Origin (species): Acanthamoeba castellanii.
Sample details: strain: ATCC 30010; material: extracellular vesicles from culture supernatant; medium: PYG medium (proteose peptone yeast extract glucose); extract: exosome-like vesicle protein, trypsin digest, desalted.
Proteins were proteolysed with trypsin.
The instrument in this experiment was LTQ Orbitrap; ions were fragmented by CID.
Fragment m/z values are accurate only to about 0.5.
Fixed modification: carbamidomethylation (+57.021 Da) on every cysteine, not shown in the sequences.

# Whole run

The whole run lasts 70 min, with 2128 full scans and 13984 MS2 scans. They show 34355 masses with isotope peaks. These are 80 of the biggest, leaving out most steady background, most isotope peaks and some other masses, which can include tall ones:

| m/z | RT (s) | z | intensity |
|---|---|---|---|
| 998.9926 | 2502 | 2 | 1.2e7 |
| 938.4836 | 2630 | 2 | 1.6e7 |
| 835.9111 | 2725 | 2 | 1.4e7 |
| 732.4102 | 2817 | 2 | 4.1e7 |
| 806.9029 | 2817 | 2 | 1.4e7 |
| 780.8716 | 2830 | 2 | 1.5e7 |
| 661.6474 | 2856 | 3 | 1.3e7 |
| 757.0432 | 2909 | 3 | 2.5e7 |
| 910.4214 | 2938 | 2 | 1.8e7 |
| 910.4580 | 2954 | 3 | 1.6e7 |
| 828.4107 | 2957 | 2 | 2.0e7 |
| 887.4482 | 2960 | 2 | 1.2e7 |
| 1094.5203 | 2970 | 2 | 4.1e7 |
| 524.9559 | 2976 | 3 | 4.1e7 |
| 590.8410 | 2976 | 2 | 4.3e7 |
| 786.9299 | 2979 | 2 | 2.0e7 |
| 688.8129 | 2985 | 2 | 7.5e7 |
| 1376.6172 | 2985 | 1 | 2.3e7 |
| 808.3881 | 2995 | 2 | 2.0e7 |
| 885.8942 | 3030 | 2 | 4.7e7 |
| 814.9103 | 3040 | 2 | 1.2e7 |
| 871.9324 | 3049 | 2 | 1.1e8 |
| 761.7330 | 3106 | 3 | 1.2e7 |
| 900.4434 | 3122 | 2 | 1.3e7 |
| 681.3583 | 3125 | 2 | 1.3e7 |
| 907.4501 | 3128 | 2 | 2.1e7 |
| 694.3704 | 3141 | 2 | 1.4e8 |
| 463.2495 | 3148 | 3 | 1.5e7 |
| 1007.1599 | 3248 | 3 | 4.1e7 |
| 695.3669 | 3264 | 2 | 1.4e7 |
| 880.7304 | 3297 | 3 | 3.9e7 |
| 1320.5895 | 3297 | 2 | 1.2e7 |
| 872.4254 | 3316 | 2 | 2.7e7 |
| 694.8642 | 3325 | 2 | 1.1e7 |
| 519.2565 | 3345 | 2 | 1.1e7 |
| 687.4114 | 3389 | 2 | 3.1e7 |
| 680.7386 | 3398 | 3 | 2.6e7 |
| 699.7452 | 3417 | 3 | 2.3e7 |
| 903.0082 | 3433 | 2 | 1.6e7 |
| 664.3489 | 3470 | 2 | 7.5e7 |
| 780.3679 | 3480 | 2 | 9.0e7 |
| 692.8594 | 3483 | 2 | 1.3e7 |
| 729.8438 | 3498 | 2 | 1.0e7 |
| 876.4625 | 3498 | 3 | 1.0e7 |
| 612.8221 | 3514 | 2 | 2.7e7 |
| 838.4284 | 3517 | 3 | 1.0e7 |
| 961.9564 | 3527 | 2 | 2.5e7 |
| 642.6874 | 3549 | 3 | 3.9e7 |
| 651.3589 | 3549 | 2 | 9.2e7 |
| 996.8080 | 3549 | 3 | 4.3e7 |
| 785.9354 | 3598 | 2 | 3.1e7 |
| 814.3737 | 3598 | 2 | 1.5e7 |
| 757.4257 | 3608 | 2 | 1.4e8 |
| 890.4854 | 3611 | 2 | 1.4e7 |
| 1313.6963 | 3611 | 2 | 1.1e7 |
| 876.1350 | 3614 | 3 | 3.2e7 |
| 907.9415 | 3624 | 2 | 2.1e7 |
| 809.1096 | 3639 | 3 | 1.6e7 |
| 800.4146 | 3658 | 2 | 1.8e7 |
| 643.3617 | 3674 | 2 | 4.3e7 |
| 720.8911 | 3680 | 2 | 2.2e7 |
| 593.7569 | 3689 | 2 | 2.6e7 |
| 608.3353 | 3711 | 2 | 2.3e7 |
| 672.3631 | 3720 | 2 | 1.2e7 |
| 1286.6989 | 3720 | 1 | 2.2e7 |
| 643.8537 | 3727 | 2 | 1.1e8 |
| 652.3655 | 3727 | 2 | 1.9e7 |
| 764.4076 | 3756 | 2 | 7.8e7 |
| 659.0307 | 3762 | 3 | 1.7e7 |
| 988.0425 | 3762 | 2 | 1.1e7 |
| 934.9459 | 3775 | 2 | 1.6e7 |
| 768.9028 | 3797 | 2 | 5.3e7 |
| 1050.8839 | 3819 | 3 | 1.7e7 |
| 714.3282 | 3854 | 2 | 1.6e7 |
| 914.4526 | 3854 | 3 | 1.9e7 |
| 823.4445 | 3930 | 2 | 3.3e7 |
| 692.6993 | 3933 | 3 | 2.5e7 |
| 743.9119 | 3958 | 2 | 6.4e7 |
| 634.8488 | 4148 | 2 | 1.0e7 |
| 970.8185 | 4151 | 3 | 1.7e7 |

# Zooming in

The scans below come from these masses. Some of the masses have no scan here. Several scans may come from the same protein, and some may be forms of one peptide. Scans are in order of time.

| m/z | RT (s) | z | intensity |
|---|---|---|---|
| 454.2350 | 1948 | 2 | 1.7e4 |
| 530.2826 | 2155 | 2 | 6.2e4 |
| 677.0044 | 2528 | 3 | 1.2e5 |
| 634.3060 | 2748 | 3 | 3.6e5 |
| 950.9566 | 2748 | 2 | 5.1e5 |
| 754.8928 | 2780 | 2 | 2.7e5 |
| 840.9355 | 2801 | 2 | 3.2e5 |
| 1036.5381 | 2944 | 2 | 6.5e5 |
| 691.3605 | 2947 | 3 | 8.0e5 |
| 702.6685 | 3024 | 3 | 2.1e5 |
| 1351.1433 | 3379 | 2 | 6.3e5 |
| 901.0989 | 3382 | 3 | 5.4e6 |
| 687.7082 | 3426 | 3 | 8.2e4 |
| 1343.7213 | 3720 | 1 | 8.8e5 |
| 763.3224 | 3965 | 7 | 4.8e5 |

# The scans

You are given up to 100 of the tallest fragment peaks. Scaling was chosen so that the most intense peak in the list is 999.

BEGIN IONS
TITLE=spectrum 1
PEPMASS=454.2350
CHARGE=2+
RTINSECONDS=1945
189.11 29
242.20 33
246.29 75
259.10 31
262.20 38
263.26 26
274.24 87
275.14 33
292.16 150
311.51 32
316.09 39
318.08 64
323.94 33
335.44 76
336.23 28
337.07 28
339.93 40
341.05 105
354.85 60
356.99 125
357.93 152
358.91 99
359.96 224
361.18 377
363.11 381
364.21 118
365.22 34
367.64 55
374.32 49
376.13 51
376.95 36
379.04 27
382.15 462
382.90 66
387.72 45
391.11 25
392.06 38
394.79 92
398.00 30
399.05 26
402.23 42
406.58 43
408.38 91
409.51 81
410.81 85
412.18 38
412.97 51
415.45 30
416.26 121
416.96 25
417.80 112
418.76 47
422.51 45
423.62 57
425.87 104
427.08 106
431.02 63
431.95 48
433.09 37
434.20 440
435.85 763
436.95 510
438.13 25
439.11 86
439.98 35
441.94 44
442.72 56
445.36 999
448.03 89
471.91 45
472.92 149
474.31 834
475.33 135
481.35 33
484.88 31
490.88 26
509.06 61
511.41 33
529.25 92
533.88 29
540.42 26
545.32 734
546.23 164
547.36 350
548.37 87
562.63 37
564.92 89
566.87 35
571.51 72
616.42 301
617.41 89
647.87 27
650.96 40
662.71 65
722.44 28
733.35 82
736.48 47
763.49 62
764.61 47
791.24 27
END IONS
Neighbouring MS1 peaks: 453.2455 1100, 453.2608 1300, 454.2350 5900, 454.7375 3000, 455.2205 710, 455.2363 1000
Sequences that fit: {"GSFAALDAR": 0.99}
From: PQQ enzyme repeat domain containing protein (ACA1_088220, L8GUL7)
Matched peaks: 274.24 (b3-H2O), 292.16 (b3), 361.18 (y3), 363.11 (b4), 364.21 (b4 13C), 382.15 (y7^2+), 416.26 (b5-H2O), 425.87 (y8^2+), 434.20 (b5), 445.36 (precursor-H2O^2+), 474.31 (y4), 475.33 (y4 13C), 529.25 (b6-H2O), 545.32 (y5), 546.23 (y5 13C), 547.36 (b6), 548.37 (b6 13C), 616.42 (y6), 617.41 (y6 13C), 733.35 (b8), 763.49 (y7)

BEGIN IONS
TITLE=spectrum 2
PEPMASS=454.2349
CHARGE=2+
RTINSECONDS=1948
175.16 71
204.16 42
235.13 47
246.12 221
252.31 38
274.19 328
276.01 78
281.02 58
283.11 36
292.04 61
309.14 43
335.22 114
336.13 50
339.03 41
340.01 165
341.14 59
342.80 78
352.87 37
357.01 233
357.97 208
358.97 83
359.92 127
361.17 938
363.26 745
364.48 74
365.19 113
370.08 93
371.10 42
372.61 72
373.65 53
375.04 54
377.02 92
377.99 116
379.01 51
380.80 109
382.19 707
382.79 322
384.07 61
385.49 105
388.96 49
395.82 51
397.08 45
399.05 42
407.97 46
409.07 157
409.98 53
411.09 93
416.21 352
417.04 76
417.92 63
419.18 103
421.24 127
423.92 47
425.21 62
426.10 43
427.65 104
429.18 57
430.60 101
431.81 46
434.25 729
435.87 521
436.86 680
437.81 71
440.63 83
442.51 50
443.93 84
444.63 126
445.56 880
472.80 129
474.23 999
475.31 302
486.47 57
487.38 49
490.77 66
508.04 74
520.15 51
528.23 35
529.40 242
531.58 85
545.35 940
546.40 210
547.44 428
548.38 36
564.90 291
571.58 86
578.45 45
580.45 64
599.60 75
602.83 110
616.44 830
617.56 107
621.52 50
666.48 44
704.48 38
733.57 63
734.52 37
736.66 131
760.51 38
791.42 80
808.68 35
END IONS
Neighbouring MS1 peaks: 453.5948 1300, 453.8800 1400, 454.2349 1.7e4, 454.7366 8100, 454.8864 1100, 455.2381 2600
The same precursor as scan 1 and at about the same time. Recurring here: that scan's b4, b5, b6, y3, y4, y5, y6 and y7^2+.
Sequences that fit: {"GSFAALDAR": 0.99}
From: PQQ enzyme repeat domain containing protein (ACA1_088220, L8GUL7)
Matched peaks: 175.16 (y1), 246.12 (y2), 274.19 (b3-H2O), 292.04 (b3), 361.17 (y3), 363.26 (b4), 382.19 (y7^2+), 416.21 (b5-H2O), 417.04 (b5-H2O 13C), 434.25 (b5), 445.56 (precursor-H2O^2+), 474.23 (y4), 475.31 (y4 13C), 529.40 (b6-H2O), 545.35 (y5), 546.40 (y5 13C), 547.44 (b6), 548.38 (b6 13C), 616.44 (y6), 617.56 (y6 13C)

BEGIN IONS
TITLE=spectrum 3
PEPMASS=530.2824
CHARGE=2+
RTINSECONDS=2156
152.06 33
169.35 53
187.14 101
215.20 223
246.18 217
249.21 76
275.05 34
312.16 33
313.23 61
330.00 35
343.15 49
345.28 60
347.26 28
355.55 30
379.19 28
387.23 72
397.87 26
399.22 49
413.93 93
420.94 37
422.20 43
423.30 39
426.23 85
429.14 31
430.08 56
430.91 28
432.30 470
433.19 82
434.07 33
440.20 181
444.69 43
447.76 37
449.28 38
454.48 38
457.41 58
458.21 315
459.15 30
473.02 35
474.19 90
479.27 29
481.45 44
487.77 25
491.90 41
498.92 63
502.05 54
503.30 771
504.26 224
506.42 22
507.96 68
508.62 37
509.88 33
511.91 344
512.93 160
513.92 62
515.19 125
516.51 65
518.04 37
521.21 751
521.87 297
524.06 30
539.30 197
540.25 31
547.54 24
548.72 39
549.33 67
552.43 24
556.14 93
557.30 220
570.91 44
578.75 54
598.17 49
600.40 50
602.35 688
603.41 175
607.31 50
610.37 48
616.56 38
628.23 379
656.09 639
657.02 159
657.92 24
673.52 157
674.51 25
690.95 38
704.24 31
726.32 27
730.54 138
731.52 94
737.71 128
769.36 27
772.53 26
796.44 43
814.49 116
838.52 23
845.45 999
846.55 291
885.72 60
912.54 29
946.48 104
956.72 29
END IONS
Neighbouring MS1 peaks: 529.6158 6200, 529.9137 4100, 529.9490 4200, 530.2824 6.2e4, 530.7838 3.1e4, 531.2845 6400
Sequences that fit: {"LTDGAVAWAR": 0.99}
From: PQQ enzyme repeat domain containing protein (ACA1_088220, L8GUL7)
Matched peaks: 187.14 (a2), 215.20 (b2), 246.18 (y2), 312.16 (b3-H2O), 387.23 (b4), 432.30 (y3), 433.19 (y3 13C), 440.20 (b5-H2O), 458.21 (b5), 459.15 (b5 13C), 503.30 (y4), 504.26 (y4 13C), 521.21 (precursor-H2O^2+), 539.30 (b6-H2O), 540.25 (b6-H2O 13C), 557.30 (b6), 602.35 (y5), 603.41 (y5 13C), 610.37 (b7-H2O), 628.23 (b7), 673.52 (y6), 674.51 (y6 13C), 730.54 (y7), 796.44 (b8-H2O), 814.49 (b8), 845.45 (y8), 846.55 (y8 13C), 946.48 (y9)

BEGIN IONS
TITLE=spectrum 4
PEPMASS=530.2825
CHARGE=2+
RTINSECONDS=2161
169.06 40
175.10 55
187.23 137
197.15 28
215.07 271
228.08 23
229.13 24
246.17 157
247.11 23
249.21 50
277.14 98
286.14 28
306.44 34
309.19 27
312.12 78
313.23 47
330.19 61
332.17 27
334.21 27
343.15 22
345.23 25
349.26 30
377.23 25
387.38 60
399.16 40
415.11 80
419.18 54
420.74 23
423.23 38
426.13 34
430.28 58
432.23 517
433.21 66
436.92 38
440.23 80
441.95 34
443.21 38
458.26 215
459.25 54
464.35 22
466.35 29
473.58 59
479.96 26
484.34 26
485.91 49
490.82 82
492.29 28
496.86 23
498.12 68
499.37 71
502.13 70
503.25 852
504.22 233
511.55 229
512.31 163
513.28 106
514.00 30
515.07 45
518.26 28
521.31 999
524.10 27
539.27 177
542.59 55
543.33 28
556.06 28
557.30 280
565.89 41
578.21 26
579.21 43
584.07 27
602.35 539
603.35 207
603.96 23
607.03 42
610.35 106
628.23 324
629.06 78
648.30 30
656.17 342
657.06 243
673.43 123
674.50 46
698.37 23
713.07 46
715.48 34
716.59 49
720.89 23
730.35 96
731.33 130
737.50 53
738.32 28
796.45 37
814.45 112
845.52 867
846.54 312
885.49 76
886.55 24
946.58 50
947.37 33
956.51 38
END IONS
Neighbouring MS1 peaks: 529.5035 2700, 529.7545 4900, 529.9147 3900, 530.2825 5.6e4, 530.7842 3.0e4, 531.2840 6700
The same precursor as scan 3 and at about the same time. Recurring here: that scan's y2, y3, y4, y5, y6, y7, y8 and y9.
Sequences that fit: {"LTDGAVAWAR": 0.99}
From: PQQ enzyme repeat domain containing protein (ACA1_088220, L8GUL7)
Matched peaks: 175.10 (y1), 187.23 (a2), 197.15 (b2-H2O), 215.07 (b2), 229.13 (y2-NH3), 246.17 (y2), 312.12 (b3-H2O), 330.19 (b3), 432.23 (y3), 433.21 (y3 13C), 440.23 (b5-H2O), 458.26 (b5), 459.25 (b5 13C), 503.25 (y4), 504.22 (y4 13C), 521.31 (precursor-H2O^2+), 539.27 (b6-H2O), 557.30 (b6), 602.35 (y5), 603.35 (y5 13C), 610.35 (b7-H2O), 628.23 (b7), 629.06 (b7 13C), 673.43 (y6), 674.50 (y6 13C), 730.35 (y7), 796.45 (b8-H2O), 814.45 (b8), 845.52 (y8), 846.54 (y8 13C), 885.49 (b9), 886.55 (b9 13C), 946.58 (y9)

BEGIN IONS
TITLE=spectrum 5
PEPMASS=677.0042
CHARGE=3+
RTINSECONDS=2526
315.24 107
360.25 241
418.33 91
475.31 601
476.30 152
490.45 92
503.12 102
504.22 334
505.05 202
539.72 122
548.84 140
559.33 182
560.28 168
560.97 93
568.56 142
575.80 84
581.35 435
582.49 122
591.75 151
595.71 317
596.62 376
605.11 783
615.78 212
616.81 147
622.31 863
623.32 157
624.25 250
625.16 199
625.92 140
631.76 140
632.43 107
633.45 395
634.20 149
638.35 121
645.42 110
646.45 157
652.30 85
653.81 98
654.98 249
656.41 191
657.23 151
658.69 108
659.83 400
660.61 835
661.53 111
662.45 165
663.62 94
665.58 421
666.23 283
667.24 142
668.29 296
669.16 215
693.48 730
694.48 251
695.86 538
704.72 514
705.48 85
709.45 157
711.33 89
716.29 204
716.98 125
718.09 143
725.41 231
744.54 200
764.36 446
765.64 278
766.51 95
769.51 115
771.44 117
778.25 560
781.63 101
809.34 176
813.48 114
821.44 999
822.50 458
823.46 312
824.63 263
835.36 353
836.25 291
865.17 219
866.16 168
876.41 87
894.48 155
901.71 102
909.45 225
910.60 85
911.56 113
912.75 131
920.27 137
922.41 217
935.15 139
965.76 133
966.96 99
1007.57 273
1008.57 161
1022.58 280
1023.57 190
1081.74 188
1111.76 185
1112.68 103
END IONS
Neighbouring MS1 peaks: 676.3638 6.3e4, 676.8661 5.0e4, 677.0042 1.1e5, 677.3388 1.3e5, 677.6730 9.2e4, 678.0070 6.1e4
Sequences that fit: {"KAGPAGLNGGAQWGAAFDGQR": 0.99}
From: PQQ enzyme repeat domain containing protein (ACA1_088220, L8GUL7)
Matched peaks: 360.25 (y3), 475.31 (y4), 476.30 (y4 13C), 568.56 (y10^2+), 605.11 (b13^2+), 622.31 (y5), 623.32 (y5 13C), 632.43 (y12^2+), 633.45 (b14^2+), 659.83 (b15-H2O^2+), 693.48 (y6), 694.48 (y6 13C), 704.72 (b16^2+), 709.45 (b8), 718.09 (y14^2+), 764.36 (y7), 778.25 (b17^2+), 821.44 (y8), 822.50 (y8 13C), 835.36 (b18^2+), 894.48 (b11), 1007.57 (y9), 1008.57 (y9 13C), 1022.58 (b12), 1023.57 (b12 13C)

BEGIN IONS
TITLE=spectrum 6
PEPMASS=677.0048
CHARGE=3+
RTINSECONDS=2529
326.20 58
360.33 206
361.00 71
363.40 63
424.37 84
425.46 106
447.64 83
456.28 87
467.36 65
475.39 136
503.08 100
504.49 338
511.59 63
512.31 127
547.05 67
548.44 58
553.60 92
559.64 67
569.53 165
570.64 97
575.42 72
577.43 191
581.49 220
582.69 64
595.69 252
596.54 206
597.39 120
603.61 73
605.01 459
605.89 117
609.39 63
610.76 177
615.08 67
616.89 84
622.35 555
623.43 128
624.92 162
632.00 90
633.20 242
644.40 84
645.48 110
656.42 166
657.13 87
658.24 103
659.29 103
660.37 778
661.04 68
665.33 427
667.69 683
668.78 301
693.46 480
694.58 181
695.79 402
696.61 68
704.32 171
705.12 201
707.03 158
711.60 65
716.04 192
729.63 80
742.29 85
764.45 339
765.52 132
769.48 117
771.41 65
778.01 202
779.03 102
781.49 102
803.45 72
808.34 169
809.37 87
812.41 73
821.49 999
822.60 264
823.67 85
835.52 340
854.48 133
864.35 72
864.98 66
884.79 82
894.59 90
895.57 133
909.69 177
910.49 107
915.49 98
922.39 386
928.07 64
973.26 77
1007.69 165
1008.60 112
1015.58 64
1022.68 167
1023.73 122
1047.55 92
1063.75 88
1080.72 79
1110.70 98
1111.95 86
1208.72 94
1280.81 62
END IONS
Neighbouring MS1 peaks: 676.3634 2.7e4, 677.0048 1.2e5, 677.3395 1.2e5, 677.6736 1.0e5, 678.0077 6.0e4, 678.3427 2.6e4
The same precursor as scan 5 and at about the same time. Shared peaks include scan 5's b18^2+, y3, y4, y5, y6, y7, y8 and y9.
Sequences that fit: {"KAGPAGLNGGAQWGAAFDGQR": 0.99}
From: PQQ enzyme repeat domain containing protein (ACA1_088220, L8GUL7)
Matched peaks: 360.33 (y3), 425.46 (b5), 475.39 (y4), 504.49 (y9^2+), 577.43 (b7-H2O), 605.01 (b13^2+), 622.35 (y5), 623.43 (y5 13C), 661.04 (y13^2+), 693.46 (y6), 694.58 (y6 13C), 764.45 (y7), 765.52 (y7 13C), 778.01 (b17^2+), 821.49 (y8), 822.60 (y8 13C), 835.52 (b18^2+), 894.59 (b11), 915.49 (y19^2+), 928.07 (b20^2+), 1007.69 (y9), 1008.60 (y9 13C), 1022.68 (b12), 1023.73 (b12 13C), 1208.72 (b13)

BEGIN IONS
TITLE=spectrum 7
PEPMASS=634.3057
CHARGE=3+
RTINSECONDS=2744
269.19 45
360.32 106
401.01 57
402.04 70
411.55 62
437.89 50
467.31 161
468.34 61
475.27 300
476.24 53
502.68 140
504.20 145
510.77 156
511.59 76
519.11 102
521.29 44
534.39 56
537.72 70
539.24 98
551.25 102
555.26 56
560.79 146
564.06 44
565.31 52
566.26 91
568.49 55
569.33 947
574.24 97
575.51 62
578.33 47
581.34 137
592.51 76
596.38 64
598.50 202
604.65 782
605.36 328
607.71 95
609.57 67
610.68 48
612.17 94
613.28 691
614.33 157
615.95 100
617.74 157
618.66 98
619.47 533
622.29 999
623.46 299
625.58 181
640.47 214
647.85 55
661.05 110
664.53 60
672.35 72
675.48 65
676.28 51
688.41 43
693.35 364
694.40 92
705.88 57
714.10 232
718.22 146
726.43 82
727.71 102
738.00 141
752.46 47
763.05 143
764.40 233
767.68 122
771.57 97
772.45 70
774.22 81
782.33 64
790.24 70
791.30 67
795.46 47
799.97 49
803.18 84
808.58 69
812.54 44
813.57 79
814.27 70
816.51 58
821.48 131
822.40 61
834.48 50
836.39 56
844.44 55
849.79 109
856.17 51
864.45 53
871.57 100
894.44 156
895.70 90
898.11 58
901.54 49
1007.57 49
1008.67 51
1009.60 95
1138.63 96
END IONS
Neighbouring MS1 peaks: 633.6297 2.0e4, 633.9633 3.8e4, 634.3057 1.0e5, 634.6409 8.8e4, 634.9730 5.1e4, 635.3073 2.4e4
Relative to scan 5, the neutral mass is about 128.10 Da lighter. Recurring here: scan 5's y3, y4, y5, y6, y7, y8, y9 and y10^2+. Moved by the same mass, divided by the ion's charge: scan 5's b8 to 581.34 (b7 here), b12 to 894.44 (b11 here), b14^2+ to 569.33 (b13^2+ here), b16^2+ to 640.47 (b15^2+ here), b17^2+ to 714.10 (b16^2+ here).
Sequences that fit: {"AGPAGLNGGAQWGAAFDGQR": 0.99}
From: PQQ enzyme repeat domain containing protein (ACA1_088220, L8GUL7)
Matched peaks: 360.32 (y3), 467.31 (b6), 468.34 (b6 13C), 475.27 (y4), 476.24 (y4 13C), 568.49 (y10^2+), 569.33 (b13^2+), 581.34 (b7), 604.65 (b14^2+), 622.29 (y5), 623.46 (y5 13C), 640.47 (b15^2+), 661.05 (y13^2+), 693.35 (y6), 694.40 (y6 13C), 714.10 (b16^2+), 764.40 (y7), 771.57 (b17^2+), 799.97 (b18^2+), 803.18 (y16^2+), 821.48 (y8), 822.40 (y8 13C), 894.44 (b11), 1007.57 (y9)

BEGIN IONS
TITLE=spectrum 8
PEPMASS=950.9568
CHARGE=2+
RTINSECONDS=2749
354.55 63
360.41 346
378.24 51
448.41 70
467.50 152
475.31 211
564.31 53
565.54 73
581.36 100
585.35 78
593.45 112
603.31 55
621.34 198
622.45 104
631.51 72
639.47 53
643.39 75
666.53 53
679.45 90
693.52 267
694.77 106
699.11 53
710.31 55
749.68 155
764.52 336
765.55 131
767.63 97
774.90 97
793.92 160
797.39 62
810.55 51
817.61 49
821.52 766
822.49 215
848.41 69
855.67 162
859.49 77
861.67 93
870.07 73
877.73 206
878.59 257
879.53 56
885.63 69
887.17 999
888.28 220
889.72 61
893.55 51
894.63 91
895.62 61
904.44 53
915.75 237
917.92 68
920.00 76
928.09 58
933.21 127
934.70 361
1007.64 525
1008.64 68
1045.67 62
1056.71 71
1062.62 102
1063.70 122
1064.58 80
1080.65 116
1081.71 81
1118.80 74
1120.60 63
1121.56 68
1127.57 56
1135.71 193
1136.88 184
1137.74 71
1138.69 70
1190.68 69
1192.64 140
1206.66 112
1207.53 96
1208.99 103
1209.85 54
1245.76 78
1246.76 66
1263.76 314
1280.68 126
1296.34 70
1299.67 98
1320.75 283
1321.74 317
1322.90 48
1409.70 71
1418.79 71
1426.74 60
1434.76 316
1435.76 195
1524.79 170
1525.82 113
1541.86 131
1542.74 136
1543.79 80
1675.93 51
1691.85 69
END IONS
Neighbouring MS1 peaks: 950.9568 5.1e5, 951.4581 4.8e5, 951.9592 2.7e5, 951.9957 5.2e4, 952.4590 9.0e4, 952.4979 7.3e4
Same neutral mass as scan 7, at another charge and at about the same time. Shared peaks include scan 7's b11, y3, y4, y5, y6, y7, y8 and y9.
Sequences that fit: {"AGPAGLNGGAQWGAAFDGQR": 0.99}
From: PQQ enzyme repeat domain containing protein (ACA1_088220, L8GUL7)
Matched peaks: 360.41 (y3), 467.50 (b6), 475.31 (y4), 581.36 (b7), 621.34 (b8-NH3), 622.45 (y5), 693.52 (y6), 764.52 (y7), 765.55 (y7 13C), 821.52 (y8), 822.49 (y8 13C), 887.17 (y18^2+), 894.63 (b11), 895.62 (b11 13C), 915.75 (y19^2+), 1007.64 (y9), 1008.64 (y9 13C), 1062.62 (b12-H2O), 1063.70 (b12-NH3), 1064.58 (b12-NH3 13C), 1080.65 (b12), 1081.71 (b12 13C), 1120.60 (b13-NH3), 1135.71 (y10), 1190.68 (b14-H2O), 1206.66 (y11), 1207.53 (y11 13C), 1245.76 (y12-H2O), 1263.76 (y12), 1320.75 (y13), 1409.70 (b16-NH3), 1426.74 (b16), 1434.76 (y14), 1435.76 (y14 13C), 1524.79 (b17-NH3), 1525.82 (b17-NH3 13C), 1541.86 (b17), 1542.74 (b17 13C), 1675.93 (y17)

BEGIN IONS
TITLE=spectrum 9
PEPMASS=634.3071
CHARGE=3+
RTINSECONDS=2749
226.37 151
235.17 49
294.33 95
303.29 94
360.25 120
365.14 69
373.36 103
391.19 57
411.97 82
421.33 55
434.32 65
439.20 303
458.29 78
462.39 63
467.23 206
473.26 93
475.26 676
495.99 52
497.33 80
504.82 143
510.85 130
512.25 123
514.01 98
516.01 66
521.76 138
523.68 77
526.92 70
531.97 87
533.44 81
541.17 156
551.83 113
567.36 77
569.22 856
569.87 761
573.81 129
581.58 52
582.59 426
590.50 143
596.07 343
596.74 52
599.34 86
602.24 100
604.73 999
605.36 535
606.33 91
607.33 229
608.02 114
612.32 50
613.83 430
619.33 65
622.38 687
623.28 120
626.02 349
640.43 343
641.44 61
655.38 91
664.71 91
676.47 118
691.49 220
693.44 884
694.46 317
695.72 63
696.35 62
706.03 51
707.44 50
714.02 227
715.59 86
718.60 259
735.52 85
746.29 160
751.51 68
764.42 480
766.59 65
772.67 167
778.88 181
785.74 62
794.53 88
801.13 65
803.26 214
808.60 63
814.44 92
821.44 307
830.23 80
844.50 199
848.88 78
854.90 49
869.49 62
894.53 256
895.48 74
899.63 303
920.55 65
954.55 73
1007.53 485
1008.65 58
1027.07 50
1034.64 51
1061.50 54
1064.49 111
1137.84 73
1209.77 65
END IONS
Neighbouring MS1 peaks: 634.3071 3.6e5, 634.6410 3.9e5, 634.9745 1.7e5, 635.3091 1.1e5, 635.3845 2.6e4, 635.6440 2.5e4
Same neutral mass as scan 8, at another charge and at about the same time. Shared peaks include scan 8's b11, y3, y4, y5, y6, y7, y8 and y9.
Sequences that fit: {"AGPAGLNGGAQWGAAFDGQR": 0.99}
From: PQQ enzyme repeat domain containing protein (ACA1_088220, L8GUL7)
Matched peaks: 303.29 (y2), 360.25 (y3), 458.29 (y4-NH3), 467.23 (b6), 475.26 (y4), 531.97 (b12-H2O^2+), 569.22 (b13^2+), 596.07 (b14-H2O^2+), 604.73 (b14^2+), 622.38 (y5), 623.28 (y5 13C), 640.43 (b15^2+), 693.44 (y6), 694.46 (y6 13C), 714.02 (b16^2+), 764.42 (y7), 803.26 (y16^2+), 821.44 (y8), 854.90 (b19-H2O^2+), 894.53 (b11), 895.48 (b11 13C), 1007.53 (y9), 1008.65 (y9 13C)

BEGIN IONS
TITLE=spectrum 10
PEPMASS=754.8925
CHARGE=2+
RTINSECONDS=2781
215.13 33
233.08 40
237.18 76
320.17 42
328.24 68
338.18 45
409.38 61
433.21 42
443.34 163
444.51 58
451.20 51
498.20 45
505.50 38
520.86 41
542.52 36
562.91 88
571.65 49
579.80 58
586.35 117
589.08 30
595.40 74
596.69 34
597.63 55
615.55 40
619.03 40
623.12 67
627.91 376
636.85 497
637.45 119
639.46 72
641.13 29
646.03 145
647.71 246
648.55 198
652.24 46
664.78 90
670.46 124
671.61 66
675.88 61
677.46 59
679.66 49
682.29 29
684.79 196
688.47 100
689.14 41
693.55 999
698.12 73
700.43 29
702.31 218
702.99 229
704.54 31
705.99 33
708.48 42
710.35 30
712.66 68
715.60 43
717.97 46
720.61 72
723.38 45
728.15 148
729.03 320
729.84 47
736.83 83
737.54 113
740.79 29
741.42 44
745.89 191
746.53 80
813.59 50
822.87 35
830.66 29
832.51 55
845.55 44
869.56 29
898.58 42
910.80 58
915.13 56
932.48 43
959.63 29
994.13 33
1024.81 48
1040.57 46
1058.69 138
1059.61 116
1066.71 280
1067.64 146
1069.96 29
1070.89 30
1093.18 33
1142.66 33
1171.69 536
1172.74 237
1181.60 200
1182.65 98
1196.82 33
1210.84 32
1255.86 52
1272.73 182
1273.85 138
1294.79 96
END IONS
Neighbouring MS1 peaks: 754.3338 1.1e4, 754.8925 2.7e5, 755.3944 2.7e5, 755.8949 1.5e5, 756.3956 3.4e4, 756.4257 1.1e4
Sequences that fit: {"TLLDPHPNAVITMS": 0.99}
From: PQQ enzyme repeat domain containing protein (ACA1_088220, L8GUL7)
Matched peaks: 215.13 (b2), 237.18 (y2), 320.17 (y3-H2O), 328.24 (b3), 338.18 (y3), 443.34 (b4), 444.51 (b4 13C), 451.20 (y4), 586.35 (b11^2+), 627.91 (b12-H2O^2+), 636.85 (b12^2+), 677.46 (b6), 693.55 (b13-H2O^2+), 745.89 (precursor-H2O^2+), 832.51 (y8), 959.63 (b9), 1040.57 (b10-H2O), 1058.69 (b10), 1059.61 (b10 13C), 1066.71 (y10), 1067.64 (y10 13C), 1171.69 (b11), 1172.74 (b11 13C), 1181.60 (y11), 1182.65 (y11 13C), 1272.73 (b12), 1273.85 (b12 13C), 1294.79 (y12)

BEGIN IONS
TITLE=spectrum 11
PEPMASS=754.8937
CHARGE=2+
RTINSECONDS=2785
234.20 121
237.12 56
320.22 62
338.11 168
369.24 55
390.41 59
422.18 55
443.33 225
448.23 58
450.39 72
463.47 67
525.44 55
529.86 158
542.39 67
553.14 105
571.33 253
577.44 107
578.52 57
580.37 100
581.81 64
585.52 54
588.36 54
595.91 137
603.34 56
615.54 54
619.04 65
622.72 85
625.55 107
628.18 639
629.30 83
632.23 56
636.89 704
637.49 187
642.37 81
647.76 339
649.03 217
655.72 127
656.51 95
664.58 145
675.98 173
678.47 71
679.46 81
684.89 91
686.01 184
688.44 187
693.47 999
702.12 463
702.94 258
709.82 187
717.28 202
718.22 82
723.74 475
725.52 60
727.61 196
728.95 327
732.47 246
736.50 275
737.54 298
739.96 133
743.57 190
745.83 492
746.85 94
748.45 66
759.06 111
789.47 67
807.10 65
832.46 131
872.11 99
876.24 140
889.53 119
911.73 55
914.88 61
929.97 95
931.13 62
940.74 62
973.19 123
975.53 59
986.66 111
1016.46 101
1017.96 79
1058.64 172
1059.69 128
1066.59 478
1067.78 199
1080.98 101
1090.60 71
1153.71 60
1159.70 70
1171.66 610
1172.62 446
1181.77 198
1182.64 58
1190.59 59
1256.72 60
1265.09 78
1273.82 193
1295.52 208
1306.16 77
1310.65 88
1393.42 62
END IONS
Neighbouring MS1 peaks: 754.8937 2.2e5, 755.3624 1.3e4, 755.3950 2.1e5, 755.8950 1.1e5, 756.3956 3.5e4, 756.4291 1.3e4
The same precursor as scan 10 and at about the same time. The peaks in common include scan 10's b10, b11, b12^2+, y2, y3, y8, y10 and y11.
Sequences that fit: {"TLLDPHPNAVITMS": 0.99}
From: PQQ enzyme repeat domain containing protein (ACA1_088220, L8GUL7)
Matched peaks: 237.12 (y2), 320.22 (y3-H2O), 338.11 (y3), 443.33 (b4), 603.34 (y6-H2O), 636.89 (b12^2+), 647.76 (y12^2+), 745.83 (precursor-H2O^2+), 832.46 (y8), 1058.64 (b10), 1059.69 (b10 13C), 1066.59 (y10), 1067.78 (y10 13C), 1153.71 (b11-H2O), 1171.66 (b11), 1172.62 (b11 13C), 1181.77 (y11), 1182.64 (y11 13C)

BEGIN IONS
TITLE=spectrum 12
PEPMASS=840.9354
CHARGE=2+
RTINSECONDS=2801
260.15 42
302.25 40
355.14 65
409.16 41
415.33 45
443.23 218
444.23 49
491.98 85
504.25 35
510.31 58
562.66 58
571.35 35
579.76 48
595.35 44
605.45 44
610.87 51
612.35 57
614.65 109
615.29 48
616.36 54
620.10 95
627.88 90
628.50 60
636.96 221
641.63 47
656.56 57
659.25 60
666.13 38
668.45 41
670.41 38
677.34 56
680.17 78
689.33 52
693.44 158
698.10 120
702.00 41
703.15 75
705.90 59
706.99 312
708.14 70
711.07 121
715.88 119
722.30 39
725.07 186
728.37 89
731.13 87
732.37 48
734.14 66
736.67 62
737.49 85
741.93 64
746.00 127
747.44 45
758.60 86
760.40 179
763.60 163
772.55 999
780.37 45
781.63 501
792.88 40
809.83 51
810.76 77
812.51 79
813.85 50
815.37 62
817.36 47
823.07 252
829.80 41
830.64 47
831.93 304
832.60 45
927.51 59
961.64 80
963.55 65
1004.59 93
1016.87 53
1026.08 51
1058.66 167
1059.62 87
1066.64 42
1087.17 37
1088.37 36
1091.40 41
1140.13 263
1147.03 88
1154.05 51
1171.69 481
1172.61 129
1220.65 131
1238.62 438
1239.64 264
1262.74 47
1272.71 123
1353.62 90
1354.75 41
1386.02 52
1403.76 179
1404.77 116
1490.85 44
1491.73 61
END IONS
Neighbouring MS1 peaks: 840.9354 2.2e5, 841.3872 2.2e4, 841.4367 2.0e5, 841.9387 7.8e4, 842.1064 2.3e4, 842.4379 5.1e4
Against scan 11, this peptide measures about 172.08 Da heavier. The peaks in common include scan 11's b4, b10, b11 and b12^2+. Moved by the same mass: scan 11's y2 to 409.16 (y4 here), y3 to 510.31 (y5 here), y8 to 1004.59 (y10 here), y10 to 1238.62 (y12 here), y11 to 1353.62 (y13 here).
Sequences that fit: {"TLLDPHPNAVITMSAT": 0.99}
From: PQQ enzyme repeat domain containing protein (ACA1_088220, L8GUL7)
Matched peaks: 260.15 (y3-H2O), 409.16 (y4), 415.33 (a4), 443.23 (b4), 444.23 (b4 13C), 510.31 (y5), 571.35 (y11^2+), 620.10 (y12^2+), 636.96 (b12^2+), 677.34 (b6), 722.30 (y7), 725.07 (y14-H2O^2+), 746.00 (b14^2+), 772.55 (b15-H2O^2+), 781.63 (b15^2+ or y15-H2O^2+), 831.93 (precursor-H2O^2+), 1004.59 (y10), 1058.66 (b10), 1059.62 (b10 13C), 1171.69 (b11), 1172.61 (b11 13C), 1220.65 (y12-H2O), 1238.62 (y12), 1239.64 (y12 13C), 1272.71 (b12), 1353.62 (y13), 1354.75 (y13 13C), 1403.76 (b13), 1404.77 (b13 13C), 1490.85 (b14)

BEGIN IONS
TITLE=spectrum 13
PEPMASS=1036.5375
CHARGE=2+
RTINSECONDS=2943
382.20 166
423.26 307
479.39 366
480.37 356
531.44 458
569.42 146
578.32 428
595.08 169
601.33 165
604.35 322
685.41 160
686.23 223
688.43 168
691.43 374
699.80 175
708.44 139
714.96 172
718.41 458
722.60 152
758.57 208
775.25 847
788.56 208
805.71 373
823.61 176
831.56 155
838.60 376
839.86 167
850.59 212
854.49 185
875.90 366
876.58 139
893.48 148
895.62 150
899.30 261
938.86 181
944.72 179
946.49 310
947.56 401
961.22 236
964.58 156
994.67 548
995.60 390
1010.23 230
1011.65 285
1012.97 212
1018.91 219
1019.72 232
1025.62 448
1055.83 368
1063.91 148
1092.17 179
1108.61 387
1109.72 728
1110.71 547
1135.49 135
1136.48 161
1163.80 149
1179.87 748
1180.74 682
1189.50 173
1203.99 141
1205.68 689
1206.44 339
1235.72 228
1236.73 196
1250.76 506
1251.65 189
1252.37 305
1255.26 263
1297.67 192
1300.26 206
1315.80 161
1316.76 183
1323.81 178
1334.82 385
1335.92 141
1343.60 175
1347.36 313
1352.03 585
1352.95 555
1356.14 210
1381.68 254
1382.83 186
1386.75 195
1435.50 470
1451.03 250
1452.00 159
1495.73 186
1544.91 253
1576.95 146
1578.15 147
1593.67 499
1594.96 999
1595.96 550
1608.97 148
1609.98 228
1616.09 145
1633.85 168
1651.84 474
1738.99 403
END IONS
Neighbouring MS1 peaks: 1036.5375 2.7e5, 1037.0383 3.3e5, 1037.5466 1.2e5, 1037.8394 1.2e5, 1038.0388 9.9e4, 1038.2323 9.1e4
Sequences that fit: {"GATAYSAVTAANGVFLVGSSTK": 0.99}
From: PQQ enzyme repeat domain containing protein (ACA1_088220, L8GUL7)
Matched peaks: 479.39 (y5), 578.32 (y6), 604.35 (b7-H2O), 691.43 (y7), 838.60 (y8), 893.48 (b10), 964.58 (b11), 994.67 (y10), 995.60 (y10 13C), 1108.61 (y11), 1135.49 (b13), 1179.87 (y12), 1180.74 (y12 13C), 1250.76 (y13), 1251.65 (y13 13C), 1352.03 (y14), 1352.95 (y14 13C), 1381.68 (b15), 1382.83 (b15 13C), 1451.03 (y15), 1452.00 (y15 13C), 1576.95 (b17-NH3), 1578.15 (b17-NH3 13C), 1608.97 (y17), 1633.85 (b18-NH3)

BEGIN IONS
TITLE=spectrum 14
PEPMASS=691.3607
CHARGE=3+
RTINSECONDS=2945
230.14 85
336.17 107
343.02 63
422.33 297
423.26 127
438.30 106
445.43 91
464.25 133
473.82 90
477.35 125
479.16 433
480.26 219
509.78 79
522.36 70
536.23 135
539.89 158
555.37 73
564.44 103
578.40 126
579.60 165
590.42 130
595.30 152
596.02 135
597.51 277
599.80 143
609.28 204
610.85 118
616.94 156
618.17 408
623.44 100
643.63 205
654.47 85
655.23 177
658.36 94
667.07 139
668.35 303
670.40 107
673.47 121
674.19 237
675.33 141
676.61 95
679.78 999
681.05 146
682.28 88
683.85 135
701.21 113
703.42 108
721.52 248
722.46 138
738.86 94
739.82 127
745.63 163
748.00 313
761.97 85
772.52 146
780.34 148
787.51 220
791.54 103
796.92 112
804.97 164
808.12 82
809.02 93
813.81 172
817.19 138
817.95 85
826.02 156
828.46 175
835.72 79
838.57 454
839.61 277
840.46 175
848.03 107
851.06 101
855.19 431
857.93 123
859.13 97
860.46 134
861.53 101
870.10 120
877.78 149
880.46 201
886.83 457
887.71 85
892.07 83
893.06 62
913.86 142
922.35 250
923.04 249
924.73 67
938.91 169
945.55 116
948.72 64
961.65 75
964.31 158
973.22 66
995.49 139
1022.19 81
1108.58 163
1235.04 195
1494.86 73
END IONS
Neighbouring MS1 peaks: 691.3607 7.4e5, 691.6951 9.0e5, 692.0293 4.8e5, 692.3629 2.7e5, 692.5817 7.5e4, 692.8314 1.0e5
Same neutral mass as scan 13, in a different charge state and at about the same time. Shared peaks include that scan's y5, y6, y8 and y11.
Sequences that fit: {"GATAYSAVTAANGVFLVGSSTK": 0.90}
From: PQQ enzyme repeat domain containing protein (ACA1_088220, L8GUL7)
Matched peaks: 230.14 (b3), 422.33 (y4), 464.25 (b5), 479.16 (y5), 539.89 (b12^2+), 578.40 (y6), 590.42 (y12^2+), 618.17 (b14^2+), 673.47 (y7-H2O), 676.61 (y14^2+), 703.42 (b8-H2O), 721.52 (b8), 722.46 (b8 13C), 748.00 (b16^2+), 804.97 (y17^2+), 817.19 (b18-H2O^2+), 826.02 (b18^2+), 838.57 (y8), 839.61 (y8 13C), 886.83 (y18^2+), 922.35 (y19^2+), 1108.58 (y11), 1494.86 (b16)

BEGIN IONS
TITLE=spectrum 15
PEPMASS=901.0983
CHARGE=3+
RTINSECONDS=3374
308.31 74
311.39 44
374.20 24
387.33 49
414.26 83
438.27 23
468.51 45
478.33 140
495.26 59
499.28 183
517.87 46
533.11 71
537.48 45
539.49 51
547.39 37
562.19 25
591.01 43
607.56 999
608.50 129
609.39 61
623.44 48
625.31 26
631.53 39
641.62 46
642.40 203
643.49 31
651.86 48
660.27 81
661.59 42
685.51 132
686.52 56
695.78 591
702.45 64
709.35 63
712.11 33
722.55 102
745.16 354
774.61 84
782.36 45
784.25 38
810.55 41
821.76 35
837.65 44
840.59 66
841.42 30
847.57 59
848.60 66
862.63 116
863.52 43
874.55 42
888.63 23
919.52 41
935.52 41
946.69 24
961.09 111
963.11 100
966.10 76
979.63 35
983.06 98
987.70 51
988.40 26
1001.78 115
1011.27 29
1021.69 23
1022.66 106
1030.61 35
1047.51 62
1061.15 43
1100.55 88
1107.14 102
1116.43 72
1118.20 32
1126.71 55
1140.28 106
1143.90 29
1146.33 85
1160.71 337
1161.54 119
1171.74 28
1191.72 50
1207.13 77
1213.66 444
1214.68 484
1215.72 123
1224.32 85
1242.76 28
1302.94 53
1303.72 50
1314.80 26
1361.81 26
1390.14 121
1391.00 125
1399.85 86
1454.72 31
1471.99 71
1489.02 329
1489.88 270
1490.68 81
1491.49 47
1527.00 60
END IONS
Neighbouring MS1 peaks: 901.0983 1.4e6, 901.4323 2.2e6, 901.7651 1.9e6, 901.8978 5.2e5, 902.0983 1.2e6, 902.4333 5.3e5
Sequences that fit: {"VLVGVSSTENQFGAVPEFPCCTFR": 0.70}
From: PQQ enzyme repeat domain containing protein (ACA1_088220, L8GUL7), if the peptide is right
Matched peaks: 468.51 (b5), 537.48 (b6-H2O), 607.56 (y9^2+), 631.53 (b12^2+), 642.40 (b7), 643.49 (b7 13C), 660.27 (b13^2+), 695.78 (b14^2+), 745.16 (b15^2+), 840.59 (y6), 841.42 (y6 13C), 987.70 (y7), 1030.61 (y17^2+), 1140.28 (b21^2+), 1213.66 (y9), 1489.02 (b15), 1489.88 (b15 13C)

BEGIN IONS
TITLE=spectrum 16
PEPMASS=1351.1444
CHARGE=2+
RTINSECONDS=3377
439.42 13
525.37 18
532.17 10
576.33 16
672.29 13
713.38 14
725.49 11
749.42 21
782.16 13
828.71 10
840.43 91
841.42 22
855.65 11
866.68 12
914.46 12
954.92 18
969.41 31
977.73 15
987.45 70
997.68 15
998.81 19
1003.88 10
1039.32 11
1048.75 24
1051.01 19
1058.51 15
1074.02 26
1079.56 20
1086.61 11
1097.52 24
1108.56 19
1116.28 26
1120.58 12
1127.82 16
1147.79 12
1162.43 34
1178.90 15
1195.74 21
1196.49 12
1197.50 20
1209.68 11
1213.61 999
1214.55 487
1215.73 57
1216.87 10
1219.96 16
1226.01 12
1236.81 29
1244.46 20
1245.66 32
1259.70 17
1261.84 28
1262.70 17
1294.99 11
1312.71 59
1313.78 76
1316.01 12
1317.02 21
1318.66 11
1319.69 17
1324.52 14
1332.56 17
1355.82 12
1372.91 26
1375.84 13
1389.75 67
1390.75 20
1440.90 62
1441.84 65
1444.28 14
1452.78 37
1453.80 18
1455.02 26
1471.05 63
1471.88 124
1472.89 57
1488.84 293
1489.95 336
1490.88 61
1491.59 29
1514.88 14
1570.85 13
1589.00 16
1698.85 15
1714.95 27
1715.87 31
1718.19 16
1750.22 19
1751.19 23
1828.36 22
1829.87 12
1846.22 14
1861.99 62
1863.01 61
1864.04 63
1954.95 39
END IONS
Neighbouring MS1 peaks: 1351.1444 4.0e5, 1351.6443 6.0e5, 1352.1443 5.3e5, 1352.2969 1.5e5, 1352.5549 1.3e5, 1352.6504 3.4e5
Sequences that fit: {"VLVGVSSTENQFGAVPEFPCCTFR": 0.90}
From: PQQ enzyme repeat domain containing protein (ACA1_088220, L8GUL7)
Matched peaks: 840.43 (y6), 841.42 (y6 13C), 987.45 (y7), 1074.02 (y18^2+), 1097.52 (b11-NH3), 1213.61 (y9), 1214.55 (y9 13C), 1261.84 (b12), 1262.70 (b12 13C), 1312.71 (y10), 1389.75 (b14), 1390.75 (b14 13C), 1471.88 (b15-NH3), 1472.89 (b15-NH3 13C), 1488.84 (b15), 1489.95 (b15 13C), 1714.95 (b17), 1861.99 (b18), 1863.01 (b18 13C)

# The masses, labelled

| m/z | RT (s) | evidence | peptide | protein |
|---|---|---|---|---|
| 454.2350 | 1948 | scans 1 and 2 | GSFAALDAR | PQQ enzyme repeat domain containing protein (L8GUL7) |
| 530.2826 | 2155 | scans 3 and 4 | LTDGAVAWAR | PQQ enzyme repeat domain containing protein (L8GUL7) |
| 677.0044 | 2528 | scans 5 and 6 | KAGPAGLNGGAQWGAAFDGQR | PQQ enzyme repeat domain containing protein (L8GUL7) |
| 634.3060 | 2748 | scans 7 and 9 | AGPAGLNGGAQWGAAFDGQR | PQQ enzyme repeat domain containing protein (L8GUL7) |
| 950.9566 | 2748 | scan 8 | AGPAGLNGGAQWGAAFDGQR | PQQ enzyme repeat domain containing protein (L8GUL7) |
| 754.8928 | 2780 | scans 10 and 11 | TLLDPHPNAVITMS | PQQ enzyme repeat domain containing protein (L8GUL7) |
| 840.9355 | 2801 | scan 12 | TLLDPHPNAVITMSAT | PQQ enzyme repeat domain containing protein (L8GUL7) |
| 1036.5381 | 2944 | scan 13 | GATAYSAVTAANGVFLVGSSTK | PQQ enzyme repeat domain containing protein (L8GUL7) |
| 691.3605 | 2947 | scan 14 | GATAYSAVTAANGVFLVGSSTK | PQQ enzyme repeat domain containing protein (L8GUL7) |
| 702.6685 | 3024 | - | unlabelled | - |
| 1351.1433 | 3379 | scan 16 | VLVGVSSTENQFGAVPEFPCCTFR | PQQ enzyme repeat domain containing protein (L8GUL7) |
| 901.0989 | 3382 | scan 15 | VLVGVSSTENQFGAVPEFPCCTFR (uncertain) | PQQ enzyme repeat domain containing protein (L8GUL7), if the peptide is right |
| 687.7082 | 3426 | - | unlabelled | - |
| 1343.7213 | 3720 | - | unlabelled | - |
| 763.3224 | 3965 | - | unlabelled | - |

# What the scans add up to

- Scans 1, 2, 3, 4, 5, 6, 7, 8, 9, 10, 11, 12, 13, 14 and 16: 8 peptides of PQQ enzyme repeat domain containing protein (ACA1_088220, L8GUL7). These scans cover residues 163-178, 184-216, 293-302, 393-413 and 472-493 of its 555 residues. Scan 15 may belong here too.